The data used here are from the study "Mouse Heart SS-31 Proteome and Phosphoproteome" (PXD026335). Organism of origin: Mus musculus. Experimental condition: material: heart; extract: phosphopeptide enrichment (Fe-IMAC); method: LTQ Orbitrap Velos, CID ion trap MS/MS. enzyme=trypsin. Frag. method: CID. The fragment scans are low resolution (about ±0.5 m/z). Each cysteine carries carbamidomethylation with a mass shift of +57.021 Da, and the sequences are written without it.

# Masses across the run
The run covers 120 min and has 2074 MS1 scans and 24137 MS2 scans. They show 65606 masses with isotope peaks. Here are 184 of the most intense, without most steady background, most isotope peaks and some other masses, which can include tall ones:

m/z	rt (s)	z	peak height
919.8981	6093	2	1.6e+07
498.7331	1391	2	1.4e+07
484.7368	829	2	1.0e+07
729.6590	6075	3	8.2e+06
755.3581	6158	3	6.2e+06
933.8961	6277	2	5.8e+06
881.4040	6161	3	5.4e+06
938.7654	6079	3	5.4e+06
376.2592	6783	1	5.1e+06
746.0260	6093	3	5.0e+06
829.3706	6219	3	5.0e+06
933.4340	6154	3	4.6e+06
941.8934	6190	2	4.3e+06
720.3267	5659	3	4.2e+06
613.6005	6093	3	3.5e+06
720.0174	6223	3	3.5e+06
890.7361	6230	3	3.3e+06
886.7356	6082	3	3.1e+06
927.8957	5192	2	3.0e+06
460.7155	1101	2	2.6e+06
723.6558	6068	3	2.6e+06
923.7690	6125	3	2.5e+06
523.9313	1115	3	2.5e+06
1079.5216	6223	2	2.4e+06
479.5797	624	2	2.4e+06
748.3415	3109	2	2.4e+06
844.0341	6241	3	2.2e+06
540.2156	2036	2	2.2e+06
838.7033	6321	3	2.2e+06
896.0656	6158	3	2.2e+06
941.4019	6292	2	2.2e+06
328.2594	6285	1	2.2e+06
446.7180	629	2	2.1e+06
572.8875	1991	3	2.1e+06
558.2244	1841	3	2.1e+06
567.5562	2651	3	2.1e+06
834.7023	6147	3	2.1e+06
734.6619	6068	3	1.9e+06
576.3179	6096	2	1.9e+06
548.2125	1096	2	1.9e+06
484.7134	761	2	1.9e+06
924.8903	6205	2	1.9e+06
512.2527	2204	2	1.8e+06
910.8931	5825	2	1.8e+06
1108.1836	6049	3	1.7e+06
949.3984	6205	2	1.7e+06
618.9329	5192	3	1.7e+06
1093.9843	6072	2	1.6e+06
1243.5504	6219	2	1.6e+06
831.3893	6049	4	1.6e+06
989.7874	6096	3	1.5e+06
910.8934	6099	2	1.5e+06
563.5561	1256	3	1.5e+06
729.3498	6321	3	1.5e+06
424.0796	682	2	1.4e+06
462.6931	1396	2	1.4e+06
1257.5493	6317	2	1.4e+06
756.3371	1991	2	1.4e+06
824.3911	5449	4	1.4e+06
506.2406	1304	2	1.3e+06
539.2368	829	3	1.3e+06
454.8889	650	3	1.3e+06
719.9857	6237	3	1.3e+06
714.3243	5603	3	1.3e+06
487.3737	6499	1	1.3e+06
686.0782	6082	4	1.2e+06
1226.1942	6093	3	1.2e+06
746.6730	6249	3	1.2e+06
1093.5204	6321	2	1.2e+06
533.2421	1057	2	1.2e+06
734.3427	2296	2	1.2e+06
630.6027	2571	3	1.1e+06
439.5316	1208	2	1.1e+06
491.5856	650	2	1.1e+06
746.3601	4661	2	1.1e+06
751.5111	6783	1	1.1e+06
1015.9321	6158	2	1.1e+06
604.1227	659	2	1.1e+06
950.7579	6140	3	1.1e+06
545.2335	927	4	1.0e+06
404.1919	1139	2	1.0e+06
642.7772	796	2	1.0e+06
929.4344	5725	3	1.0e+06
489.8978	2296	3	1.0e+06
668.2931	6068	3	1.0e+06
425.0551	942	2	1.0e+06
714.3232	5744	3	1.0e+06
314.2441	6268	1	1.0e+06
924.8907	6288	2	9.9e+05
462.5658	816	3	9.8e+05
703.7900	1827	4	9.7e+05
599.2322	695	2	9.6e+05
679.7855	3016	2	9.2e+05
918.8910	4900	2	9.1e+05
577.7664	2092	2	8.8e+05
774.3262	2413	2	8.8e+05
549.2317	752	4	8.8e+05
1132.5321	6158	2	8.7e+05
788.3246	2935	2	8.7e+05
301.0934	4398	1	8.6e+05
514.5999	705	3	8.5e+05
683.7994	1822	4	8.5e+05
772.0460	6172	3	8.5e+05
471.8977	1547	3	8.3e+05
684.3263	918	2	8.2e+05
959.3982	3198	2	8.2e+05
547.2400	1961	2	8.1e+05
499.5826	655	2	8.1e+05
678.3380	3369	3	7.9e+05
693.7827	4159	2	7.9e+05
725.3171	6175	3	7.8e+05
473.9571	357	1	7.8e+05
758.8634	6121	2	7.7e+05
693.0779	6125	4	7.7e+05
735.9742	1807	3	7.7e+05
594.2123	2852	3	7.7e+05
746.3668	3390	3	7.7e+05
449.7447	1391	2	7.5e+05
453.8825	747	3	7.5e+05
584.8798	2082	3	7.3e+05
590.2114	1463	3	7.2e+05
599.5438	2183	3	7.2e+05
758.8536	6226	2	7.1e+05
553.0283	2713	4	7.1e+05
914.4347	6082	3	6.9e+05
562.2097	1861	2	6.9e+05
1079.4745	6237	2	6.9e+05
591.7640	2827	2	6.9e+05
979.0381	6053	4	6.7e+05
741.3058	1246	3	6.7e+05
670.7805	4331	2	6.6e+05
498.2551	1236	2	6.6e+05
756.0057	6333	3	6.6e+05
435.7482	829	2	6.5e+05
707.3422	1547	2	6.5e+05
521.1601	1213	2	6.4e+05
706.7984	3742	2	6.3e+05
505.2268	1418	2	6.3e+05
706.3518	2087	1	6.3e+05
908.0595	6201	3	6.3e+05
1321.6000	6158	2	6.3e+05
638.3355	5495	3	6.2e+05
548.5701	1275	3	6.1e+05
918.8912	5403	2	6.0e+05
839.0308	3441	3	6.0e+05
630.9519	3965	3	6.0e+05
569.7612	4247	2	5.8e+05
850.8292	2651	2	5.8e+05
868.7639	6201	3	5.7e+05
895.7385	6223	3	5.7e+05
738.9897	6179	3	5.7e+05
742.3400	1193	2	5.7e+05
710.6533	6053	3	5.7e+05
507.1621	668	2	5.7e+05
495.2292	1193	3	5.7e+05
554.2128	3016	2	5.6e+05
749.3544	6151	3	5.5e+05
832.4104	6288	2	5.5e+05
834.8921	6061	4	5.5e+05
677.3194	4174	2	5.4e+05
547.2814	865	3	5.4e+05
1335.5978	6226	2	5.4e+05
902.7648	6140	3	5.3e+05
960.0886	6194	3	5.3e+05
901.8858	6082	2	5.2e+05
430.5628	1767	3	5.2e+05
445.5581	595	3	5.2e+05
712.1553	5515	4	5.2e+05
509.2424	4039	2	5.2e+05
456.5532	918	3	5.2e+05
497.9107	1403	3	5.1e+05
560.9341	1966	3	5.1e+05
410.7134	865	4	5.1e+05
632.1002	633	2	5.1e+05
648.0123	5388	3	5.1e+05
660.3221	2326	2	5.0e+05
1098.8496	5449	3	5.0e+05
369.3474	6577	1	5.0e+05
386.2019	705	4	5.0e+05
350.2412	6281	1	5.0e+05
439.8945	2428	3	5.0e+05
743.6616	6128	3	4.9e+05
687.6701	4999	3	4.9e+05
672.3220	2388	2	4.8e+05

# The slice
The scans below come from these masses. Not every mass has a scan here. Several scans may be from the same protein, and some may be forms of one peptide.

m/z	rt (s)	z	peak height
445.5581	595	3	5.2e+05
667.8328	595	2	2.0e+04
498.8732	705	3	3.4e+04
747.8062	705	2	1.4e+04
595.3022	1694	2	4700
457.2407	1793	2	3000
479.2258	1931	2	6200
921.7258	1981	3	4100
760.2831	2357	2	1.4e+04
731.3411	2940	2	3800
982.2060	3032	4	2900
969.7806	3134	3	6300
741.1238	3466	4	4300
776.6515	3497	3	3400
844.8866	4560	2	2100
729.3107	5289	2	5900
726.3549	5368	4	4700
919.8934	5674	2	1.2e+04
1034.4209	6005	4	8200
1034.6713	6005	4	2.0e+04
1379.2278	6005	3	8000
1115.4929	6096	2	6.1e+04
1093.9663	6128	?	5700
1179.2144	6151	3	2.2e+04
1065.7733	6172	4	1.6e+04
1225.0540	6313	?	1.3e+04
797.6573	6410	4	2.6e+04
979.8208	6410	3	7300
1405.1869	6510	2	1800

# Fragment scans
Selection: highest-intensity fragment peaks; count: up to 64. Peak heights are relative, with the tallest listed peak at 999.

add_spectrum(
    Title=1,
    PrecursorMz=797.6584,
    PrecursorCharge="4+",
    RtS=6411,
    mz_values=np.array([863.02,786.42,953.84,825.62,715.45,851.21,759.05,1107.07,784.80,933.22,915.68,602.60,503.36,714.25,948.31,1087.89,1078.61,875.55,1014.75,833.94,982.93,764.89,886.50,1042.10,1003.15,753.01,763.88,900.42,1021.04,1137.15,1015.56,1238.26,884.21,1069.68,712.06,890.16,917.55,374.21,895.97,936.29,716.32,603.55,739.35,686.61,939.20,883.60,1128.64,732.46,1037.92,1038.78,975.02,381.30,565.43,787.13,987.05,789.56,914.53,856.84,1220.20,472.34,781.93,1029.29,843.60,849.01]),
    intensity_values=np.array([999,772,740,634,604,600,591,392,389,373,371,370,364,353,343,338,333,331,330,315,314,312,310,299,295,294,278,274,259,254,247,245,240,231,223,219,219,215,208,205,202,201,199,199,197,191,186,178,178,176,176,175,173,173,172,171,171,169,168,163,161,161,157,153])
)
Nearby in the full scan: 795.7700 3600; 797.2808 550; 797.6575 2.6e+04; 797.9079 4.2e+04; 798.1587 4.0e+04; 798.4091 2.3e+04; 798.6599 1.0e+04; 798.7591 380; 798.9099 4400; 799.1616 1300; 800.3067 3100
Peptide: [Formyl]-TLSCLSTSTDAASVVHSTDLVVEAIVENLK (weak) or TLS[Formyl]CLSTSTDAASVVHSTDLVVEAIVENLK (very weak)
From: Hydroxyacyl-coenzyme A dehydrogenase, mitochondrial (Hadh, Q61425), if the peptide is right
Fragment ions (top candidate):
ion	m/z
y3	374.21
b4-H2O	472.34
y4	503.36
y5	602.60
y6	715.45
y6+i	716.32
y7	786.42
y15²⁺ or y24³⁺	833.94
y16²⁺	883.60
y26³⁺	900.42
y8	915.68
y17²⁺	933.22
y27³⁺	953.84
y28³⁺	982.93
y9	1014.75
y9+i	1015.56
b20-H2O²⁺	1029.29
b21²⁺	1087.89
b22²⁺	1137.15

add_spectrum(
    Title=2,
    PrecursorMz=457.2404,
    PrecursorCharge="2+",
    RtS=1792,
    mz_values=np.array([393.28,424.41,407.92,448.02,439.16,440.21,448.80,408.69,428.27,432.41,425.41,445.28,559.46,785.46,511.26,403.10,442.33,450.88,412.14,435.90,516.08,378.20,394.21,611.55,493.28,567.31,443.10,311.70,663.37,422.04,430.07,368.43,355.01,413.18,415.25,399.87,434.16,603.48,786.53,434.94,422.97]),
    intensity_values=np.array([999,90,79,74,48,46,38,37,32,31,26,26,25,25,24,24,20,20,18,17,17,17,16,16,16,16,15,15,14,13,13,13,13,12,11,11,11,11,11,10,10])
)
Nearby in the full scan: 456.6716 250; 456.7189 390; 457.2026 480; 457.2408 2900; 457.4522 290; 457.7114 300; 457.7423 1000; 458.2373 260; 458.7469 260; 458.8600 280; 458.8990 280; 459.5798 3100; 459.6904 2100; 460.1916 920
Peptide: GAPEGVIDR (weak)
From: Sarcoplasmic/endoplasmic reticulum calcium ATPase 2 (Atp2a2, O55143) (or a close relative), if the peptide is right
Fragment ions:
ion	m/z
y7²⁺	393.28
y3	403.10
b6	511.26
y5	559.46
y7	785.46
y7+i	786.53

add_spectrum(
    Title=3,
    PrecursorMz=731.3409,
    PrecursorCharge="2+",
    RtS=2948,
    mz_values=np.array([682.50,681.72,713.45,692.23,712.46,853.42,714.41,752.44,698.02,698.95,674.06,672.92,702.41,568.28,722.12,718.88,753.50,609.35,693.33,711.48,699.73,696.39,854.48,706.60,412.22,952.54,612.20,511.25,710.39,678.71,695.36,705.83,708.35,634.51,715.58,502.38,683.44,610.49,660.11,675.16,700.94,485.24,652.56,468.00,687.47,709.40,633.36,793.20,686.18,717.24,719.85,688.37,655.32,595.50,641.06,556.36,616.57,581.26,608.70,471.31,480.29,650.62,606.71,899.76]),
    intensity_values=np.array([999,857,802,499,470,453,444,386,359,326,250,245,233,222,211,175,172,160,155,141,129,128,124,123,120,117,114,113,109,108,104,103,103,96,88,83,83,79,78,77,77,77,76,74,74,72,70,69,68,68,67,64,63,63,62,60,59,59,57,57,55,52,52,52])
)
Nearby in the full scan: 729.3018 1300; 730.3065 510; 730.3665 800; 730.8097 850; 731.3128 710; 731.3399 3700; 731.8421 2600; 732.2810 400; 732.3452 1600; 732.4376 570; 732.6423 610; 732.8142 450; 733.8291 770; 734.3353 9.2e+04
Peptide: NDS[Phospho]IVTPSPPQAR (very strong)
From: Mitochondrial fission factor (Mff, Q6PCP5)
Fragment ions:
ion	m/z
b4-H3PO4	412.22
y4	471.31
b5-H3PO4	511.25
y5	568.28
a5	581.26
b5	609.35
b5+i	610.49
b6-H3PO4	612.20
y6	655.32
parent-H3PO4²⁺	682.50
b6-H2O	692.23
b6-H2O+i	693.33
b6	710.39
y7	752.44
y7+i	753.50
y8	853.42
y8+i	854.48
y9	952.54

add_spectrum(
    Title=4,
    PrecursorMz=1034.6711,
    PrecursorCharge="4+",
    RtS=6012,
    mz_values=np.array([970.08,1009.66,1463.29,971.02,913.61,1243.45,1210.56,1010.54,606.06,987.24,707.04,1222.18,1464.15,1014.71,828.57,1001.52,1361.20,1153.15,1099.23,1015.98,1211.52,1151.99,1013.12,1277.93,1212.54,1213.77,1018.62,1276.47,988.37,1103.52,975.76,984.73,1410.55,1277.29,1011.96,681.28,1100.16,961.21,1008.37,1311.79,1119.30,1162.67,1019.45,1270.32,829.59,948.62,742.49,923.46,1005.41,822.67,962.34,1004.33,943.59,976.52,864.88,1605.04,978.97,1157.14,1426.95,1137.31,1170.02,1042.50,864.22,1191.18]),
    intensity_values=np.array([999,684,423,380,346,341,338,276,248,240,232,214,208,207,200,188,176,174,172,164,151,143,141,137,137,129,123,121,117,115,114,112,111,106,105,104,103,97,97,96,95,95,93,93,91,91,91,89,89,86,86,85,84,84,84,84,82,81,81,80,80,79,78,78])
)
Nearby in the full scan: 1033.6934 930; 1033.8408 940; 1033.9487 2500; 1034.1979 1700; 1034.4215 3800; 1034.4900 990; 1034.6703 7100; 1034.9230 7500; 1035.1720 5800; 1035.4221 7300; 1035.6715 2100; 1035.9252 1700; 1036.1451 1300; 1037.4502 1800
Peptide: YTHGRASEEYECY[Phospho]VIPEEEDEEEPADVFCITCK isolated at M+1 (very weak) or YTHGRASEEY[Phospho]ECYVIPEEEDEEEPADVFCITCK isolated at M+1 (very weak) or Y[Phospho]THGRASEEYECYVIPEEEDEEEPADVFCITCK isolated at M+1 (very weak) or YTHGRAS[Phospho]EEYECYVIPEEEDEEEPADVFCITCK isolated at M+1 (very weak)
From: Fibronectin type III and SPRY domain-containing protein 2 (Fsd2, Q8BZ52)
Fragment ions (top candidate):
ion	m/z
y10²⁺	606.06
y5	681.28
b12²⁺	742.49
y6	828.57
y6+i	829.59
b13²⁺	864.22
b14²⁺	913.61
b15²⁺	970.08
b16-H2O²⁺	1009.66
b16²⁺	1018.62
y8	1042.50
y18²⁺	1099.23
y10	1210.56
y10+i	1211.52
b30³⁺	1243.45
b23²⁺	1463.29
b26²⁺	1605.04

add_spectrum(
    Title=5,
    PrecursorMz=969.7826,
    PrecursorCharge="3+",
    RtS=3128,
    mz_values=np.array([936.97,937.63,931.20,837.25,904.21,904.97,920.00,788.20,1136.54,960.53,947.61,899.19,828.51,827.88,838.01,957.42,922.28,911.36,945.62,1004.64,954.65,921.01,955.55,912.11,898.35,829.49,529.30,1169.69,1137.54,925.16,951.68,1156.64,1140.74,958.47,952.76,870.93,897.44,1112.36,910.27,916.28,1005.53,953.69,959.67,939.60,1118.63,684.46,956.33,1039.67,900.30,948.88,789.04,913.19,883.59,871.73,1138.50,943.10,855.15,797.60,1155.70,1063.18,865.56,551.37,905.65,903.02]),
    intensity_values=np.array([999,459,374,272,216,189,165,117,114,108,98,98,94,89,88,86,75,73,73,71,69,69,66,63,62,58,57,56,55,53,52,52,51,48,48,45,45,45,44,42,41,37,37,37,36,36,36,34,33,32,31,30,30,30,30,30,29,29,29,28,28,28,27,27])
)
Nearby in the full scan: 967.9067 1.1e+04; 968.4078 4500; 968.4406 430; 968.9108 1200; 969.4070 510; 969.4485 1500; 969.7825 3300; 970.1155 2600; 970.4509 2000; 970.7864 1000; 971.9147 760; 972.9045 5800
Peptide: TPEKLDNTPAS[Phospho]PPRS[Phospho]PTEPSDTPIAK isolated at M+1 (moderate) or TPEKLDNTPAS[Phospho]PPRSPT[Phospho]EPSDTPIAK isolated at M+1 (very weak) or TPEKLDNTPASPPRS[Phospho]PT[Phospho]EPSDTPIAK isolated at M+1 (very weak)
From: Transforming acidic coiled-coil-containing protein 2 (Tacc2, Q9JJG0)
Fragment ions (top candidate):
ion	m/z
y5	529.30
y14²⁺ or y15-H3PO4²⁺	788.20
y8	828.51
y8+i	829.49
y15²⁺	837.25
b8	899.19
b8+i	900.30
parent-H3PO4³⁺	936.97
y9	957.42
y9+i	958.47
b11-H3PO4	1136.54

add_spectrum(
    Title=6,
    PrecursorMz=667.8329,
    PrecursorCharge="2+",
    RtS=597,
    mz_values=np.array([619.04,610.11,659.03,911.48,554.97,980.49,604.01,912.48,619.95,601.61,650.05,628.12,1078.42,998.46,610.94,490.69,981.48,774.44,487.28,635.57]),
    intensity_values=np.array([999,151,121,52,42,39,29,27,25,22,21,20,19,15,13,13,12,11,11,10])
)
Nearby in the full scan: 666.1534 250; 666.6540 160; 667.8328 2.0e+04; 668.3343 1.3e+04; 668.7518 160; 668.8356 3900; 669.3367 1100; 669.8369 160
Peptide: KKS[Phospho]HTGEAAAVR (strong)
From: Bcl-2-like protein 13 (Bcl2l13, P59017)
Fragment ions:
ion	m/z
y5	487.28
y11-H3PO4²⁺	554.97
y11²⁺	604.01
parent-H3PO4²⁺	619.04
parent-H2O²⁺	659.03
y9	911.48
y9+i	912.48
y10-H3PO4	980.49
y10-H3PO4+i	981.48

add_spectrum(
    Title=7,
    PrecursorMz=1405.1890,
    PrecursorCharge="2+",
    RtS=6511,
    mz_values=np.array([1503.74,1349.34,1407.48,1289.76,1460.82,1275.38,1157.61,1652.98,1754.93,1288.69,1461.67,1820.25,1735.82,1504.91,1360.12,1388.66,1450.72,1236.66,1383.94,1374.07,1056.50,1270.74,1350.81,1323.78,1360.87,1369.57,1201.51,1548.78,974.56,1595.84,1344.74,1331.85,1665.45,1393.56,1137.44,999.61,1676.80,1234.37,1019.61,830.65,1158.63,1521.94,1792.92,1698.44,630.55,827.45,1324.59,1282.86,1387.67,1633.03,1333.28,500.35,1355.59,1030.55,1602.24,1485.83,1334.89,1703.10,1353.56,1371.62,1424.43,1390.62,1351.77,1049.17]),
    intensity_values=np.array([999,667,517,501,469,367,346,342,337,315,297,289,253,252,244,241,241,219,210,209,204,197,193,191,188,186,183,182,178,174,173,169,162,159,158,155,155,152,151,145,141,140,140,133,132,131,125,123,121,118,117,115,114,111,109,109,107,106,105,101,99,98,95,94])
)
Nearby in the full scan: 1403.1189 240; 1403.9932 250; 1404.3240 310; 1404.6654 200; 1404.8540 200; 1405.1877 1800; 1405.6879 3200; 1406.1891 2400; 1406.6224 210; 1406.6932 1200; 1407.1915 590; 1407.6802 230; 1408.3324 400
Peptide: [Formyl]-IVEFLQSFDEITAMTGDGVNDAPALK (very weak)
From: Sarcoplasmic/endoplasmic reticulum calcium ATPase 2 (Atp2a2, O55143), if the peptide is right
Fragment ions:
ion	m/z
b5	630.55
y8 or b7-H2O	827.45
b8-H2O	974.56
y10	999.61
y11	1056.50
y12	1157.61
y12+i	1158.63
b10	1236.66
y13-H2O	1270.74
y13	1288.69
b11-H2O	1331.85
y25²⁺	1334.89
b12	1450.72
y15	1460.82
y15+i	1461.67
b13-H2O	1503.74
b13-H2O+i	1504.91
b13	1521.94
b14	1652.98
y17	1703.10
b15-H2O	1735.82
b16-H2O	1792.92

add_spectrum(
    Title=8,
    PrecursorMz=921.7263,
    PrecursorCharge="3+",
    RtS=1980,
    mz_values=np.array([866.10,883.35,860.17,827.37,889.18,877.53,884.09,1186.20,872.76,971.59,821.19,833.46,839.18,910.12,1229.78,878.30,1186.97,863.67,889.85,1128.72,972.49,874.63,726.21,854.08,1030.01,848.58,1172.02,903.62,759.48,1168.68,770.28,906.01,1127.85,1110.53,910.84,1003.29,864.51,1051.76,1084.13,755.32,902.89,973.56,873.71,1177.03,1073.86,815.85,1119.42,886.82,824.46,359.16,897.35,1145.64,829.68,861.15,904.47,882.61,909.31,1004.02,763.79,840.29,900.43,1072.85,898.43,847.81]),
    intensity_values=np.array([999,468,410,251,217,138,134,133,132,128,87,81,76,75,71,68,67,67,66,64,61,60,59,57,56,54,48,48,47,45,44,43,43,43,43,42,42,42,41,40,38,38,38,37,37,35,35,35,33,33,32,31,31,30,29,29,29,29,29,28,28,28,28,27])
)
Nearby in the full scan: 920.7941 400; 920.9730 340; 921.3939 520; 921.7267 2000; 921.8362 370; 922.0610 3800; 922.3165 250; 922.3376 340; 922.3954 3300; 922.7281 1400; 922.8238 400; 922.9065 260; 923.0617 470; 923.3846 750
Peptide: APHSPESPGHSDNPQSS[Phospho]PDSLEASPR (moderate) or APHSPESPGHSDNPQS[Phospho]SPDSLEASPR (very weak) or APHSPES[Phospho]PGHSDNPQSSPDSLEASPR (very weak)
From: PGC-1 and ERR-induced regulator in muscle protein 1 (Perm1, Q149B8)
Fragment ions (top candidate):
ion	m/z
y3	359.16
y7	759.48
y24-H3PO4³⁺	833.46
y24³⁺	866.10
y8	874.63
y16²⁺	884.09
parent-H3PO4³⁺	889.18
y17-H3PO4²⁺	903.62
y9	971.59
y9+i	972.49
y22²⁺	1186.20
y23²⁺	1229.78

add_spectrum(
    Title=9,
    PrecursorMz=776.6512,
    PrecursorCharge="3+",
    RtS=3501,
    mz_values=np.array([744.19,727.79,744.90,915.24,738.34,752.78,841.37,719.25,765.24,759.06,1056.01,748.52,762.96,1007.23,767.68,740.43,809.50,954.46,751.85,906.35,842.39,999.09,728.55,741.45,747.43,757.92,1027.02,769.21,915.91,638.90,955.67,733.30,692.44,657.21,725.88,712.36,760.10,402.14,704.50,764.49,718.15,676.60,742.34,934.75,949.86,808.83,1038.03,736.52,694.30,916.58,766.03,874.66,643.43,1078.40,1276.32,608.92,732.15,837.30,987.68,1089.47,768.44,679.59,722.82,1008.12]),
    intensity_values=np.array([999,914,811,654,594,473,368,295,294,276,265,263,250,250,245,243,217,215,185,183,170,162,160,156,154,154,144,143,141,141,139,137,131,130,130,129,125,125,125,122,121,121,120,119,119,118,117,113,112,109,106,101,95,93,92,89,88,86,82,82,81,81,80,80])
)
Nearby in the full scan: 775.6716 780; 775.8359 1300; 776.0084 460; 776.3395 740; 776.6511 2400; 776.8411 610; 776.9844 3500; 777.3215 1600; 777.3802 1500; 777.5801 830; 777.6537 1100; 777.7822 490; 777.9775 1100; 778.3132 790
Peptide: GCDS[Phospho]PDPDTSYVLTPHTEEK (very strong)
From: Isoform 3 of Myocyte-specific enhancer factor 2A (Mef2a, Q60929-3)
Fragment ions:
ion	m/z
b4-H3PO4	402.14
y10²⁺	608.92
y5	643.43
b6	712.36
y6	740.43
parent-H3PO4³⁺	744.19
y19³⁺	757.92
y14²⁺	808.83
y7	841.37
y7+i	842.39
y16²⁺	915.24
y8	954.46
b9-H2O or y18-H3PO4²⁺	1007.23
b18²⁺	1027.02
y18²⁺	1056.01

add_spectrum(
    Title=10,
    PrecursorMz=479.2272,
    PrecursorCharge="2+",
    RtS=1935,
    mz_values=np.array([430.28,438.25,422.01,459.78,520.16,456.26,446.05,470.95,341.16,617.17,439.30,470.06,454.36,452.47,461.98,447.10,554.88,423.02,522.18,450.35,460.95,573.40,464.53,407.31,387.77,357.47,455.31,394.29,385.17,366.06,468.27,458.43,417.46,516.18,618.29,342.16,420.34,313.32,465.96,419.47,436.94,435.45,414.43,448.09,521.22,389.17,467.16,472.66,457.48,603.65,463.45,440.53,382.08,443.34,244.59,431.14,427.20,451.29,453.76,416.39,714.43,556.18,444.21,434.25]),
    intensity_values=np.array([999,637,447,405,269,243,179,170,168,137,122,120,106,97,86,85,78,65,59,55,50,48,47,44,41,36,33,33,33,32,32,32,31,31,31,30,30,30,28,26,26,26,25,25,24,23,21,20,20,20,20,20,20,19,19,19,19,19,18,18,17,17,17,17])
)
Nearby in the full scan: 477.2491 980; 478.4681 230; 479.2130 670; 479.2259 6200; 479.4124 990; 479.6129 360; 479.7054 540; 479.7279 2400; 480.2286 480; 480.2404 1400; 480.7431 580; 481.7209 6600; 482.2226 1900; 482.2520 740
Peptide: [Gln->pyro-Glu]-QQS[Phospho]LPPPK (moderate)
From: LIM and calponin homology domains-containing protein 1 (Limch1, Q3UH68), if the peptide is right
Fragment ions:
ion	m/z
y3	341.16
b3-H2O	389.17
parent-H3PO4²⁺	430.28
y4	438.25
y4+i	439.30
parent-H2O²⁺	470.06
b4	520.16
b4+i	521.22
b5	617.17
b5+i	618.29

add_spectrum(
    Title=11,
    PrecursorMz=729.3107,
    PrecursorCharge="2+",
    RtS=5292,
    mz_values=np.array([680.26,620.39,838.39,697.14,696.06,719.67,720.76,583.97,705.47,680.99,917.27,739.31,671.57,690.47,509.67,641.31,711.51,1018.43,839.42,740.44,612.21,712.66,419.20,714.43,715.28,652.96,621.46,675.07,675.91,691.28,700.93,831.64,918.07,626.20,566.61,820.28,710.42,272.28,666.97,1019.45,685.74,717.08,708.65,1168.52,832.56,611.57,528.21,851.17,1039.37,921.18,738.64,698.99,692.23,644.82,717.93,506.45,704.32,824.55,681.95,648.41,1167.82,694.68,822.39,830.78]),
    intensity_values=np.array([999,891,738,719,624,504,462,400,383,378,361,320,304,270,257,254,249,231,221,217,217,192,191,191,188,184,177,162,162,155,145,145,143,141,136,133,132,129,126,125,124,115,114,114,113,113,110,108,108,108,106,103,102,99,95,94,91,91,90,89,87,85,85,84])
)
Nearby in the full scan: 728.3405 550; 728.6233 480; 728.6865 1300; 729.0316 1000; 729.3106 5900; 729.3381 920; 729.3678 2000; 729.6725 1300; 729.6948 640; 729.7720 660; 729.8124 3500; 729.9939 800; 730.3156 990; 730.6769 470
Peptide: [Gln->pyro-Glu]-QAS[Phospho]M[Oxidation]ELVNSFPR (very strong)
From: Myc target protein 1 (Myct1, Q8R411)
Fragment ions:
ion	m/z
y2	272.28
y3	419.20
y4	506.45
b5-H3PO4	528.21
y5	620.39
y5+i	621.46
b5	626.20
b6-H3PO4	641.31
parent-H3PO4²⁺	680.26
b6	739.31
b7-H2O	820.28
y7	832.56
b7	838.39
b7+i	839.42
b9	1039.37
b10-H2O	1168.52

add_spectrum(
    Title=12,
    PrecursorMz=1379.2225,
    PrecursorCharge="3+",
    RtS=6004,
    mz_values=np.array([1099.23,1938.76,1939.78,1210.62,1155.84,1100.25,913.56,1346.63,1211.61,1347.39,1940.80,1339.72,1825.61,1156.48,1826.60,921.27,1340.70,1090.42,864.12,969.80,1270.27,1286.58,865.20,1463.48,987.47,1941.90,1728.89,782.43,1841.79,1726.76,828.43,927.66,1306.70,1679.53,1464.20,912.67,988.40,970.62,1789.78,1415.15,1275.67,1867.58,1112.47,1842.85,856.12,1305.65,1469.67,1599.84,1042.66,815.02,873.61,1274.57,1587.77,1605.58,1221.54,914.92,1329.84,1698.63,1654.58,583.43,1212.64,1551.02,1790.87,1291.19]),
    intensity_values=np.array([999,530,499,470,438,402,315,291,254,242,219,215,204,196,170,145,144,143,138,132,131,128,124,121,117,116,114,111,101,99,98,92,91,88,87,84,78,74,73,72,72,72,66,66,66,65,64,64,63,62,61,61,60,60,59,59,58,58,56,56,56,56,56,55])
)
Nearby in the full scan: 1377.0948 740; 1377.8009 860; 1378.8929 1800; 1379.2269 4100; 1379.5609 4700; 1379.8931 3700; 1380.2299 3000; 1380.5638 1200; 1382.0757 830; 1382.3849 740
Peptide: Y[Phospho]THGRASEEYECYVIPEEEDEEEPADVFCITCK isolated at M+1 (weak) or YTHGRASEEY[Phospho]ECYVIPEEEDEEEPADVFCITCK isolated at M+1 (very weak) or YTHGRAS[Phospho]EEYECYVIPEEEDEEEPADVFCITCK isolated at M+1 (very weak) or YT[Phospho]HGRASEEYECYVIPEEEDEEEPADVFCITCK isolated at M+1 (very weak)
From: Fibronectin type III and SPRY domain-containing protein 2 (Fsd2, Q8BZ52)
Fragment ions (top candidate):
ion	m/z
b12²⁺	782.43
y6	828.43
b13²⁺	864.12
b14²⁺	913.56
y15²⁺	921.27
y7	927.66
b15²⁺ or b23-H2O³⁺	969.80
y8	1042.66
y18-NH3²⁺ or y18-H2O²⁺	1090.42
y18²⁺	1099.23
y19²⁺	1155.84
y10	1210.62
y10+i	1211.61
b10	1274.57
y21²⁺	1286.58
y11	1339.72
y11+i	1340.70
b23²⁺	1463.48
a13	1698.63
b13	1726.76
y29-H2O²⁺	1789.78
b14	1825.61
b14+i	1826.60
y15	1841.79
y15+i	1842.85
b15	1938.76
b15+i	1939.78

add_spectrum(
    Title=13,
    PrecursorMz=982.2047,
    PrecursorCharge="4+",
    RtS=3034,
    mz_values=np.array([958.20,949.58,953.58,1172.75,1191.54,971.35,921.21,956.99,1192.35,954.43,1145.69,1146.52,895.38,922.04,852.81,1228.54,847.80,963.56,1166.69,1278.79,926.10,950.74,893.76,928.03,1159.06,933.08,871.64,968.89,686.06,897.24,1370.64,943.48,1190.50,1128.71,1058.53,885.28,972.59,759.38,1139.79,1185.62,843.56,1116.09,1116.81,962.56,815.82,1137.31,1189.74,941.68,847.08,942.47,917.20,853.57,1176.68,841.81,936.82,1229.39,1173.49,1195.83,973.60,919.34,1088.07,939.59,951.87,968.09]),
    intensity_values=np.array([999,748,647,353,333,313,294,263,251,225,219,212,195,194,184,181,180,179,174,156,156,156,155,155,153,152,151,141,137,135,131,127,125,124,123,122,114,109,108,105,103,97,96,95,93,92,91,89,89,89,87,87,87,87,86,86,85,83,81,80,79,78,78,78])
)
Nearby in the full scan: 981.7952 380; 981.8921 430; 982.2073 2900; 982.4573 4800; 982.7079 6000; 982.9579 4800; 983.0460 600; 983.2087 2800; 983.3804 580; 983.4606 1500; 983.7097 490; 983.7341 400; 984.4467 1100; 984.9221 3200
Peptide: LLQGPAPSSPSKAPHSPES[Phospho]PGHSDNPQSSPDSLEASPR (very weak) or LLQGPAPSS[Phospho]PSKAPHSPESPGHSDNPQSSPDSLEASPR (very weak) or LLQGPAPSSPSKAPHS[Phospho]PESPGHSDNPQSSPDSLEASPR (very weak) or LLQGPAPS[Phospho]SPSKAPHSPESPGHSDNPQSSPDSLEASPR (very weak)
From: PGC-1 and ERR-induced regulator in muscle protein 1 (Perm1, Q149B8), if the peptide is right
Fragment ions (top candidate):
ion	m/z
y7	759.38
b19-H3PO4²⁺	926.10
parent-H3PO4⁴⁺	958.20
y9	971.35
y10	1058.53
y11 or b12-H2O	1145.69
b24-H3PO4²⁺	1172.75
y35³⁺	1191.54
b25²⁺	1278.79
y13	1370.64

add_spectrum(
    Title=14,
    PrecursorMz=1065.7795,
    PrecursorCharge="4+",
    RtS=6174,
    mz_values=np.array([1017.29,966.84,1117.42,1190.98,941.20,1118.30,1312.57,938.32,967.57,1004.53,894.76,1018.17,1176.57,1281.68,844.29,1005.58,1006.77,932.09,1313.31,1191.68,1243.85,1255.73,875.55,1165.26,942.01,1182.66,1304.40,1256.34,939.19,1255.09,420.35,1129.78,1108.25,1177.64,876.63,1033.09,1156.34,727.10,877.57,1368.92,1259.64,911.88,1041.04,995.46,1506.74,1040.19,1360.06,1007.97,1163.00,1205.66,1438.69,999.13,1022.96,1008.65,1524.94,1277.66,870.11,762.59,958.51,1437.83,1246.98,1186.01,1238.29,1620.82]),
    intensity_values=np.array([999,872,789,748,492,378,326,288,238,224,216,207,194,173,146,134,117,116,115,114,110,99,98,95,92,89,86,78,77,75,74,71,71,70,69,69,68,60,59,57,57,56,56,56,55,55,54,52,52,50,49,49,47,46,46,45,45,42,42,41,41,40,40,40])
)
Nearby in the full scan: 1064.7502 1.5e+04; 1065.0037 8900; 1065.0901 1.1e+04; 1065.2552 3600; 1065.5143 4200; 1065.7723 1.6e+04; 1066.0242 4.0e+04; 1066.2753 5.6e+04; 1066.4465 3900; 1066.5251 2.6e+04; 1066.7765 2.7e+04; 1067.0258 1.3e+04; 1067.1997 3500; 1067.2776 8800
Peptide: [Formyl]-MFILDKVEGDTCSLNEFSITGSTYAPIGEVQKDDKPVK (moderate)
From: Sarcoplasmic/endoplasmic reticulum calcium ATPase 2 (Atp2a2, O55143), if the peptide is right
Fragment ions:
ion	m/z
b3	420.35
y13²⁺	727.10
y15²⁺	844.29
b7	875.55
y16²⁺	894.76
b16-H2O²⁺	932.09
y17²⁺	938.32
b16²⁺	941.20
y18²⁺	966.84
b8	1004.53
b8+i	1005.58
y19²⁺	1017.29
y21-H2O²⁺	1108.25
y21²⁺	1117.42
b20²⁺	1165.26
b10	1176.57
b10+i	1177.64
y22²⁺	1190.98
y23²⁺	1255.09
b11-H2O	1259.64
b11	1277.66
y24²⁺	1312.57
y25²⁺	1368.92
b12	1437.83

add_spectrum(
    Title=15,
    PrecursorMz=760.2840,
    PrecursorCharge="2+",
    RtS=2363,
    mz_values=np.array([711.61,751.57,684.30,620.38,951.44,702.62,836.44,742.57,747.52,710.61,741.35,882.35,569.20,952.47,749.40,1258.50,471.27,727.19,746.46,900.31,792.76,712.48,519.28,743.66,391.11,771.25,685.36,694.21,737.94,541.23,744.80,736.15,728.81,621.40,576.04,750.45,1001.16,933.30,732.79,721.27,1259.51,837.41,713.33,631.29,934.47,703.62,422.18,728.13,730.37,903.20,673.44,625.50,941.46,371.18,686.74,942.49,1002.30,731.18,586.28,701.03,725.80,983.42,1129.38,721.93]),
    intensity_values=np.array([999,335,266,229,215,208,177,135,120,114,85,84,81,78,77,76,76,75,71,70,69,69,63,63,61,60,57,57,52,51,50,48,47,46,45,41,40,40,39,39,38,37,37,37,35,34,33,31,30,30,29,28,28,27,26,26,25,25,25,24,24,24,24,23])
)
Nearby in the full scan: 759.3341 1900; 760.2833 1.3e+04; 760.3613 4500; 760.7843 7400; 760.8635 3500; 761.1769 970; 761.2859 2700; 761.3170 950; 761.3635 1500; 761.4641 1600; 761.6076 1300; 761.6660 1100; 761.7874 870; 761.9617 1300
Peptide: [Gln->pyro-Glu]-QET[Phospho]FDSETQESR (very strong)
From: Voltage-dependent L-type calcium channel subunit beta-2 (Cacnb2, Q8CC27)
Fragment ions:
ion	m/z
b3	422.18
b4-H3PO4	471.27
y4	519.28
a4	541.23
b4	569.20
b5-H3PO4	586.28
y5	620.38
y5+i	621.40
b6-H3PO4	673.44
b5	684.30
b5+i	685.36
parent-H3PO4²⁺	711.61
y6	749.40
y6+i	750.45
parent-H2O²⁺	751.57
b6	771.25
y7	836.44
y7+i	837.41
b7-H2O	882.35
b7	900.31
y8	951.44
y8+i	952.47
b8-H2O	983.42
b9	1129.38
b10	1258.50
b10+i	1259.51

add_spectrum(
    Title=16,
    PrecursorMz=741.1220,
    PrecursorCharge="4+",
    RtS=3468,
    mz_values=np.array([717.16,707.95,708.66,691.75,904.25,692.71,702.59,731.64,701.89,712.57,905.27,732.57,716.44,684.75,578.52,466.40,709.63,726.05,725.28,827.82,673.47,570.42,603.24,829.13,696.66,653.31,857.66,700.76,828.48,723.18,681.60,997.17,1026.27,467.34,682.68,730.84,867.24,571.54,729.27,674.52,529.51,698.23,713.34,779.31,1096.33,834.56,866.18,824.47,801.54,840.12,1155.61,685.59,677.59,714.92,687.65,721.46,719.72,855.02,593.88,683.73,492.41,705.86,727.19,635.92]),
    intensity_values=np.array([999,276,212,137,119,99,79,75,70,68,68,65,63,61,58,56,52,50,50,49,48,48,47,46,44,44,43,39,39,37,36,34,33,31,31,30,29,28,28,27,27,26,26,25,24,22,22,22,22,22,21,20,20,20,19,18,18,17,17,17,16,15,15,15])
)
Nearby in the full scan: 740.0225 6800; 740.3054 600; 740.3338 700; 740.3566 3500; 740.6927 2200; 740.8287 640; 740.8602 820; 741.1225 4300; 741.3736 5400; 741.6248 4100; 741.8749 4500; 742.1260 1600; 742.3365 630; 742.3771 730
Peptide: AALHVVSKPVQEVHPDVPM[Oxidation]AS[Phospho]PNVSTR (strong)
From: PGC-1 and ERR-induced regulator in muscle protein 1 (Perm1, Q149B8)
Fragment ions:
ion	m/z
y6	673.47
y6+i	674.52
b20³⁺	707.95
b17²⁺	904.25
b21-H3PO4²⁺	1096.33
y10	1155.61

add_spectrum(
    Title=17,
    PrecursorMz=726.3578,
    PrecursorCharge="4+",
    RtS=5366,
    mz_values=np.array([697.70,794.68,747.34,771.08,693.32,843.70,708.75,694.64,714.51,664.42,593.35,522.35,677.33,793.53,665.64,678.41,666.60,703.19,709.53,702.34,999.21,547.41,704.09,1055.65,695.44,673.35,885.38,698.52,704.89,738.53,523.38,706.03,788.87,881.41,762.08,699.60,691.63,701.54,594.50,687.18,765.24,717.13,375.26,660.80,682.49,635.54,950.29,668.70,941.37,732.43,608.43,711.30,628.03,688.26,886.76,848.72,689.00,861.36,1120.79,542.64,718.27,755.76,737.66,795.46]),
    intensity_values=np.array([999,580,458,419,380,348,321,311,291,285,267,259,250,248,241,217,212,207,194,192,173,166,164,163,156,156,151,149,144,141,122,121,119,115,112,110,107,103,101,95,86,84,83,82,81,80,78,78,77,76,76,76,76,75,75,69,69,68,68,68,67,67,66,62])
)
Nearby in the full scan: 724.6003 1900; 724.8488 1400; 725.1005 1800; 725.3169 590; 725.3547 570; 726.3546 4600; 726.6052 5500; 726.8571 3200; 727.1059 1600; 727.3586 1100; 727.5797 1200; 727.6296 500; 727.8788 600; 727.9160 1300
Peptide: KEKPELAEPS[Phospho]HLNGPSSDLEAAFLSR (weak) or KEKPELAEPSHLNGPS[Phospho]SDLEAAFLSR (very weak) or KEKPELAEPSHLNGPSS[Phospho]DLEAAFLSR (very weak)
From: Serine/threonine-protein kinase WNK1 (Wnk1, P83741)
Fragment ions (top candidate):
ion	m/z
y3	375.26
y4	522.35
y4+i	523.38
y5	593.35
y5+i	594.50
y6	664.42
parent-H3PO4⁴⁺	702.34
y19³⁺	703.19
y14²⁺	732.43
b20³⁺	747.34
b21³⁺	771.08
y7	793.53
b22³⁺	794.68
b23³⁺	843.70
b24³⁺	881.41
b18-H3PO4²⁺	950.29
b18²⁺	999.21
b19²⁺	1055.65

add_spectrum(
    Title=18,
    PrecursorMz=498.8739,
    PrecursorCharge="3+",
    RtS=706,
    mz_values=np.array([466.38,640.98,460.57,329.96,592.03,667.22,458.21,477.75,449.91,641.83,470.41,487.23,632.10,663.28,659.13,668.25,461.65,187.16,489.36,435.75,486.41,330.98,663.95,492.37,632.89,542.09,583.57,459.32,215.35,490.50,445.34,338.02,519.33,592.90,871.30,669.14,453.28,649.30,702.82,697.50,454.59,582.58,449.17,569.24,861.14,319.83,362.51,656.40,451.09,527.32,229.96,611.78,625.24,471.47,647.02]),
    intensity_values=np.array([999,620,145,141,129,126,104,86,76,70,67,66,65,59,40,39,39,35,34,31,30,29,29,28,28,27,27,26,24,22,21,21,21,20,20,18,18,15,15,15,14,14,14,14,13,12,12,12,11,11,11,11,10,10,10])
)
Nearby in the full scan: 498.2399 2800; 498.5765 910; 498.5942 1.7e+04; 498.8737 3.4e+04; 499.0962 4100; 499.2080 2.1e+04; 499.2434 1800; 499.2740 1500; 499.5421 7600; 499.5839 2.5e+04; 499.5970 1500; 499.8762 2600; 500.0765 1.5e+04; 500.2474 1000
Peptide: TINHQM[Oxidation]ES[Phospho]PGER (very strong)
From: LIM and calponin homology domains-containing protein 1 (Limch1, Q3UH68)
Fragment ions:
ion	m/z
a2	187.16
b7²⁺	435.75
y4	458.21
y4+i	459.32
parent-H3PO4³⁺	466.38
b8-H3PO4²⁺	470.41
y10-H3PO4²⁺	592.03
y10²⁺	640.98

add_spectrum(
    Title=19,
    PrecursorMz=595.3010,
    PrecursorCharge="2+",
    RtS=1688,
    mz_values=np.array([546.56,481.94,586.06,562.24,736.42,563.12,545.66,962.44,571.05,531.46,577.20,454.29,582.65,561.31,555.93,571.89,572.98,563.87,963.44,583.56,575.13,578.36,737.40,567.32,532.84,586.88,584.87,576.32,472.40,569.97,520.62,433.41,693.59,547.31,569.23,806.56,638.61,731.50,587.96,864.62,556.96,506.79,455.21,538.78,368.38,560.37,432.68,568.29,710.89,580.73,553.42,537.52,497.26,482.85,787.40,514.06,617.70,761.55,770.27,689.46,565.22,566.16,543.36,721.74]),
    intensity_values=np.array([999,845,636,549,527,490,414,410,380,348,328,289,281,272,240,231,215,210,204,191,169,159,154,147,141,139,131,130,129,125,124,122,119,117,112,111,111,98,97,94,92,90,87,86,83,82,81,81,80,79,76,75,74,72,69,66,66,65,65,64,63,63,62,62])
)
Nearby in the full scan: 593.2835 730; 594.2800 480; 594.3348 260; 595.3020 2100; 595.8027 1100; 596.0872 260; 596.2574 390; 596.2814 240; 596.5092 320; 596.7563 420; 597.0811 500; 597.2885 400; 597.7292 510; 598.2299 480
Peptide: KVPEPS[Phospho]PVTR (weak)
From: Kinesin-like protein KIF21A (Kif21a, Q9QXL2), if the peptide is right
Fragment ions:
ion	m/z
b4	454.29
b4+i	455.21
y4	472.40
y8²⁺	481.94
y9²⁺	531.46
parent-H3PO4²⁺	546.56
parent-H2O²⁺	586.06
y6	736.42
y6+i	737.40
a7	787.40
y8-H3PO4	864.62
y8	962.44

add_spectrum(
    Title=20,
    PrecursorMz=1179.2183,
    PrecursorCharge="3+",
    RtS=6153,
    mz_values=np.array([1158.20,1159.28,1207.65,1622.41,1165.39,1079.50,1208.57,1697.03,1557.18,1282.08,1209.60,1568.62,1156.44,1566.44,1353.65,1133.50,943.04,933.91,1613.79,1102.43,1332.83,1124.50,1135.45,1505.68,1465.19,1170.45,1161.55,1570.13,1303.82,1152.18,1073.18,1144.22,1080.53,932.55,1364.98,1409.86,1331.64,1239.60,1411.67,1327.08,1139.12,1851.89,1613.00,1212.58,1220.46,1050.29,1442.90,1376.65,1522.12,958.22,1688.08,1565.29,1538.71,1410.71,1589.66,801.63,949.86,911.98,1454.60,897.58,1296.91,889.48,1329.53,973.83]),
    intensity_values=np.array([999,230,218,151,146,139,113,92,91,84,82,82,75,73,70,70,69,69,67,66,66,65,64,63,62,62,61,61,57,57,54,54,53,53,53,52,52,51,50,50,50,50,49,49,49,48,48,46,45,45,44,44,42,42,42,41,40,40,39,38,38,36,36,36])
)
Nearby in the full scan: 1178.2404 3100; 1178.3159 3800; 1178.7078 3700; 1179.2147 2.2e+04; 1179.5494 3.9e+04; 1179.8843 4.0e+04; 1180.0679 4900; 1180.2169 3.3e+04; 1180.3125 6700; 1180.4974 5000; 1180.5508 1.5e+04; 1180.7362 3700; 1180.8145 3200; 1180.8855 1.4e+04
Peptide: [Formyl]-FRCPETLFQPSFIGMESAGIHETTYNSIM[Oxidation]K (very weak)
From: Actin, alpha skeletal muscle (Acta1, P68134) (or a close relative), if the peptide is right
Fragment ions:
ion	m/z
b7	932.55
y17²⁺	943.04
y19²⁺	1073.18
b8	1079.50
b8+i	1080.53
y9	1102.43
y21²⁺	1165.39
b9	1207.65
b9+i	1208.57
y10	1239.60
b22²⁺	1282.08
b23²⁺	1332.83
b12	1538.71
b27²⁺	1565.29
y15	1697.03

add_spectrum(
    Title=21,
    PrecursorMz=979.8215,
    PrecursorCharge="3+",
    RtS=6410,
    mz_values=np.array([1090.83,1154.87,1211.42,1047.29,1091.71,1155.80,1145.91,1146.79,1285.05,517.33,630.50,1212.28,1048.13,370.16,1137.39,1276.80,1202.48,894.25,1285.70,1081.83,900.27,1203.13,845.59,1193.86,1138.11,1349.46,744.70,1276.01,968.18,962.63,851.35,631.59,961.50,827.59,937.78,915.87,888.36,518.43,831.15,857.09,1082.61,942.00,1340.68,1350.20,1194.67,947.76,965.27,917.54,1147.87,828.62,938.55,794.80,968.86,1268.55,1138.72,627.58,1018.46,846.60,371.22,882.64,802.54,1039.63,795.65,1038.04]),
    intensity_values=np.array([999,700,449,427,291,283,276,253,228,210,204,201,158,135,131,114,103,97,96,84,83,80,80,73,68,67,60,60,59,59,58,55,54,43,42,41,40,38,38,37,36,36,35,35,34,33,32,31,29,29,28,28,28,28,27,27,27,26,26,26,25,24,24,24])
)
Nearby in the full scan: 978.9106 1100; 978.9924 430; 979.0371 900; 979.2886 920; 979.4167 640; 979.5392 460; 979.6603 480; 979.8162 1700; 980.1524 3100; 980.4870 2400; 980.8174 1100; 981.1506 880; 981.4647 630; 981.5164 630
Peptide: [Formyl]-IVEFLQSFDEITAMTGDGVNDAPALKK (weak)
From: Sarcoplasmic/endoplasmic reticulum calcium ATPase 2 (Atp2a2, O55143), if the peptide is right
Fragment ions:
ion	m/z
b3	370.16
b3+i	371.22
b4	517.33
b4+i	518.43
y6	627.58
b5	630.50
b5+i	631.59
y15²⁺	744.70
b7	845.59
b7+i	846.60
y25³⁺	900.27
y20²⁺	1047.29
y21-H2O²⁺	1081.83
y21²⁺	1090.83
y22-H2O²⁺ or y22-NH3²⁺	1145.91
y22²⁺	1154.87
y23-H2O²⁺ or y23-NH3²⁺	1202.48
y23²⁺	1211.42
y24²⁺	1285.05
y13	1285.70

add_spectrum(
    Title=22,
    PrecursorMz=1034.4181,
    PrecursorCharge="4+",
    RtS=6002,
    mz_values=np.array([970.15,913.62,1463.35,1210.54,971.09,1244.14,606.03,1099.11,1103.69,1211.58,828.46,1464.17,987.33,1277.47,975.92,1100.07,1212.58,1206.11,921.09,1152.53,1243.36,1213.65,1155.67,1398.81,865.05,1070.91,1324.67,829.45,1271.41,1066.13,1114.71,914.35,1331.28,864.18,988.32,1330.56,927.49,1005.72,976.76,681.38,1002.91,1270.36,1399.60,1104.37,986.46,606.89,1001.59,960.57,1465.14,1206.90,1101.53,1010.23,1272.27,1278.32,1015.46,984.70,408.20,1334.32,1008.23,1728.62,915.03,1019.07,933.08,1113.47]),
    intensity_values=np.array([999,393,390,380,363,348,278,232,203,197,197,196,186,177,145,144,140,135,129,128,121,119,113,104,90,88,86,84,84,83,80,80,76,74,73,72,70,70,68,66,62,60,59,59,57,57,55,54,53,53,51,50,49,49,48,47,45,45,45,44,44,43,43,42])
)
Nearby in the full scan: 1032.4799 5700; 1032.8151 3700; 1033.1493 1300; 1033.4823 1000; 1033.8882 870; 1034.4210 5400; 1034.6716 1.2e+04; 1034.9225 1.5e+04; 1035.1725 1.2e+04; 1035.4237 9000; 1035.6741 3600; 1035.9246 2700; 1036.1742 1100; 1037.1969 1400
Peptide: YTHGRASEEY[Phospho]ECYVIPEEEDEEEPADVFCITCK (weak) or Y[Phospho]THGRASEEYECYVIPEEEDEEEPADVFCITCK (very weak) or YTHGRASEEYECY[Phospho]VIPEEEDEEEPADVFCITCK (very weak)
From: Fibronectin type III and SPRY domain-containing protein 2 (Fsd2, Q8BZ52), if the peptide is right
Fragment ions (top candidate):
ion	m/z
y3	408.20
y10²⁺	606.03
y5	681.38
y6	828.46
y6+i	829.45
b14²⁺	913.62
y7	927.49
b15²⁺	970.15
b23³⁺	975.92
y18²⁺	1099.11
y9	1113.47
b28³⁺	1152.53
y19²⁺	1155.67
y10	1210.54
y10+i	1211.58
b30³⁺	1243.36
b21²⁺	1334.32
b22²⁺	1398.81
b23²⁺	1463.35

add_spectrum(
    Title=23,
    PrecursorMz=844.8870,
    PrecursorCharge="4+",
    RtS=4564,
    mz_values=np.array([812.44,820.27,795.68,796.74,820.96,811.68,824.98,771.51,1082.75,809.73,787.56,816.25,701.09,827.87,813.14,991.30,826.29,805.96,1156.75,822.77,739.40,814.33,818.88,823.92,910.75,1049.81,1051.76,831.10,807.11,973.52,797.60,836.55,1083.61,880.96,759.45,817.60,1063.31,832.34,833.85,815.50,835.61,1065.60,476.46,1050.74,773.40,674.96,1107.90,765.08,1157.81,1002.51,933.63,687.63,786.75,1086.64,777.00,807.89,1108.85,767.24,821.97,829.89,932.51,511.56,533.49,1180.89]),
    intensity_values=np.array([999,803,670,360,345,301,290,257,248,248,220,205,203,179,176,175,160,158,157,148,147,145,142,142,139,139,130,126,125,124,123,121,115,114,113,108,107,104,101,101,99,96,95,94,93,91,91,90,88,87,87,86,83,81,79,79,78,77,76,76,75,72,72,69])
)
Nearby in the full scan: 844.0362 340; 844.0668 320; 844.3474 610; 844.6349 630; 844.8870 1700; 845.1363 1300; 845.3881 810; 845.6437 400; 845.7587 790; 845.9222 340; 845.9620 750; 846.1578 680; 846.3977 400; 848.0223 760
Peptide: MPETNQLHLPNPSSQADS[Phospho]PSSEKSPGSTPFK isolated at M+1 (weak) or MPETNQLHLPNPS[Phospho]SQADSPSSEKSPGSTPFK isolated at M+1 (very weak) or MPETNQLHLPNPSS[Phospho]QADSPSSEKSPGSTPFK isolated at M+1 (very weak)
From: LIM and calponin homology domains-containing protein 1 (Limch1, Q3UH68), if the peptide is right
Fragment ions (top candidate):
ion	m/z
y15-H3PO4³⁺	511.56
y13²⁺	674.96
b6 or y20³⁺	701.09
y15-H3PO4²⁺	767.24
y19²⁺	1002.51
y21²⁺	1107.90
y22²⁺	1156.75

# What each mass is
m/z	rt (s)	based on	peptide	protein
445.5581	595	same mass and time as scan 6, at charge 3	KKS[Phospho]HTGEAAAVR	Bcl2l13
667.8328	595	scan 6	KKS[Phospho]HTGEAAAVR	Bcl2l13
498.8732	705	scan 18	TINHQM[Oxidation]ES[Phospho]PGER	Limch1
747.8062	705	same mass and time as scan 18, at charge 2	TINHQM[Oxidation]ES[Phospho]PGER	Limch1
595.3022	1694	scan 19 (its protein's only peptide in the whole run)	KVPEPS[Phospho]PVTR (only a guess)	Kif21a, if the peptide is right (rests on one peptide)
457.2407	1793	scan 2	GAPEGVIDR (uncertain)	Atp2a2 (or a close relative), if the peptide is right
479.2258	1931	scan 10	[Gln->pyro-Glu]-QQS[Phospho]LPPPK (uncertain)	Limch1, if the peptide is right
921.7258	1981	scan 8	APHSPESPGHSDNPQSS[Phospho]PDSLEASPR (site uncertain)	Perm1
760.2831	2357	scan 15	[Gln->pyro-Glu]-QET[Phospho]FDSETQESR	Cacnb2
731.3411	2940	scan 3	NDS[Phospho]IVTPSPPQAR	Mff
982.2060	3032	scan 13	LLQGPAPSSPSKAPHSPES[Phospho]PGHSDNPQSSPDSLEASPR (only a guess)	Perm1, if the peptide is right
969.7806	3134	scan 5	TPEKLDNTPAS[Phospho]PPRS[Phospho]PTEPSDTPIAK isolated at M+1 (site uncertain)	Tacc2
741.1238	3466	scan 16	AALHVVSKPVQEVHPDVPM[Oxidation]AS[Phospho]PNVSTR	Perm1
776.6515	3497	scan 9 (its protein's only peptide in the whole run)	GCDS[Phospho]PDPDTSYVLTPHTEEK	Mef2a (rests on one peptide)
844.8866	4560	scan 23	MPETNQLHLPNPSSQADS[Phospho]PSSEKSPGSTPFK isolated at M+1 (only a guess)	Limch1, if the peptide is right
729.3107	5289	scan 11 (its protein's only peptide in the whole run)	[Gln->pyro-Glu]-QAS[Phospho]M[Oxidation]ELVNSFPR	Myct1 (rests on one peptide)
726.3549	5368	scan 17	KEKPELAEPS[Phospho]HLNGPSSDLEAAFLSR (site uncertain)	Wnk1
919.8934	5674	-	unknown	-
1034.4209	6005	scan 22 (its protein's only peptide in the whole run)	YTHGRASEEY[Phospho]ECYVIPEEEDEEEPADVFCITCK (only a guess)	Fsd2, if the peptide is right (rests on one peptide)
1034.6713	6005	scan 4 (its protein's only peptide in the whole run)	YTHGRASEEYECY[Phospho]VIPEEEDEEEPADVFCITCK isolated at M+1 (site uncertain)	Fsd2 (rests on one peptide)
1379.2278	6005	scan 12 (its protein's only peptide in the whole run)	Y[Phospho]THGRASEEYECYVIPEEEDEEEPADVFCITCK isolated at M+1 (site uncertain)	Fsd2 (rests on one peptide)
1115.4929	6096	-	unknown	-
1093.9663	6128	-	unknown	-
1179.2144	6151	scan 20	[Formyl]-FRCPETLFQPSFIGMESAGIHETTYNSIM[Oxidation]K (only a guess)	Acta1 (or a close relative), if the peptide is right
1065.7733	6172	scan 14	[Formyl]-MFILDKVEGDTCSLNEFSITGSTYAPIGEVQKDDKPVK (uncertain)	Atp2a2, if the peptide is right
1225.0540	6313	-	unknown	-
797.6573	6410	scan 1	[Formyl]-TLSCLSTSTDAASVVHSTDLVVEAIVENLK (uncertain)	Hadh, if the peptide is right
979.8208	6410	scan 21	[Formyl]-IVEFLQSFDEITAMTGDGVNDAPALKK (only a guess)	Atp2a2, if the peptide is right
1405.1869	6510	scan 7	[Formyl]-IVEFLQSFDEITAMTGDGVNDAPALK (only a guess)	Atp2a2, if the peptide is right

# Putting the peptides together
- Scans 8 and 16: 2 peptides of PGC-1 and ERR-induced regulator in muscle protein 1 (Perm1, Q149B8). These scans cover residues 153-178 and 269-295 of its 807 residues. Scan 13 may belong here too.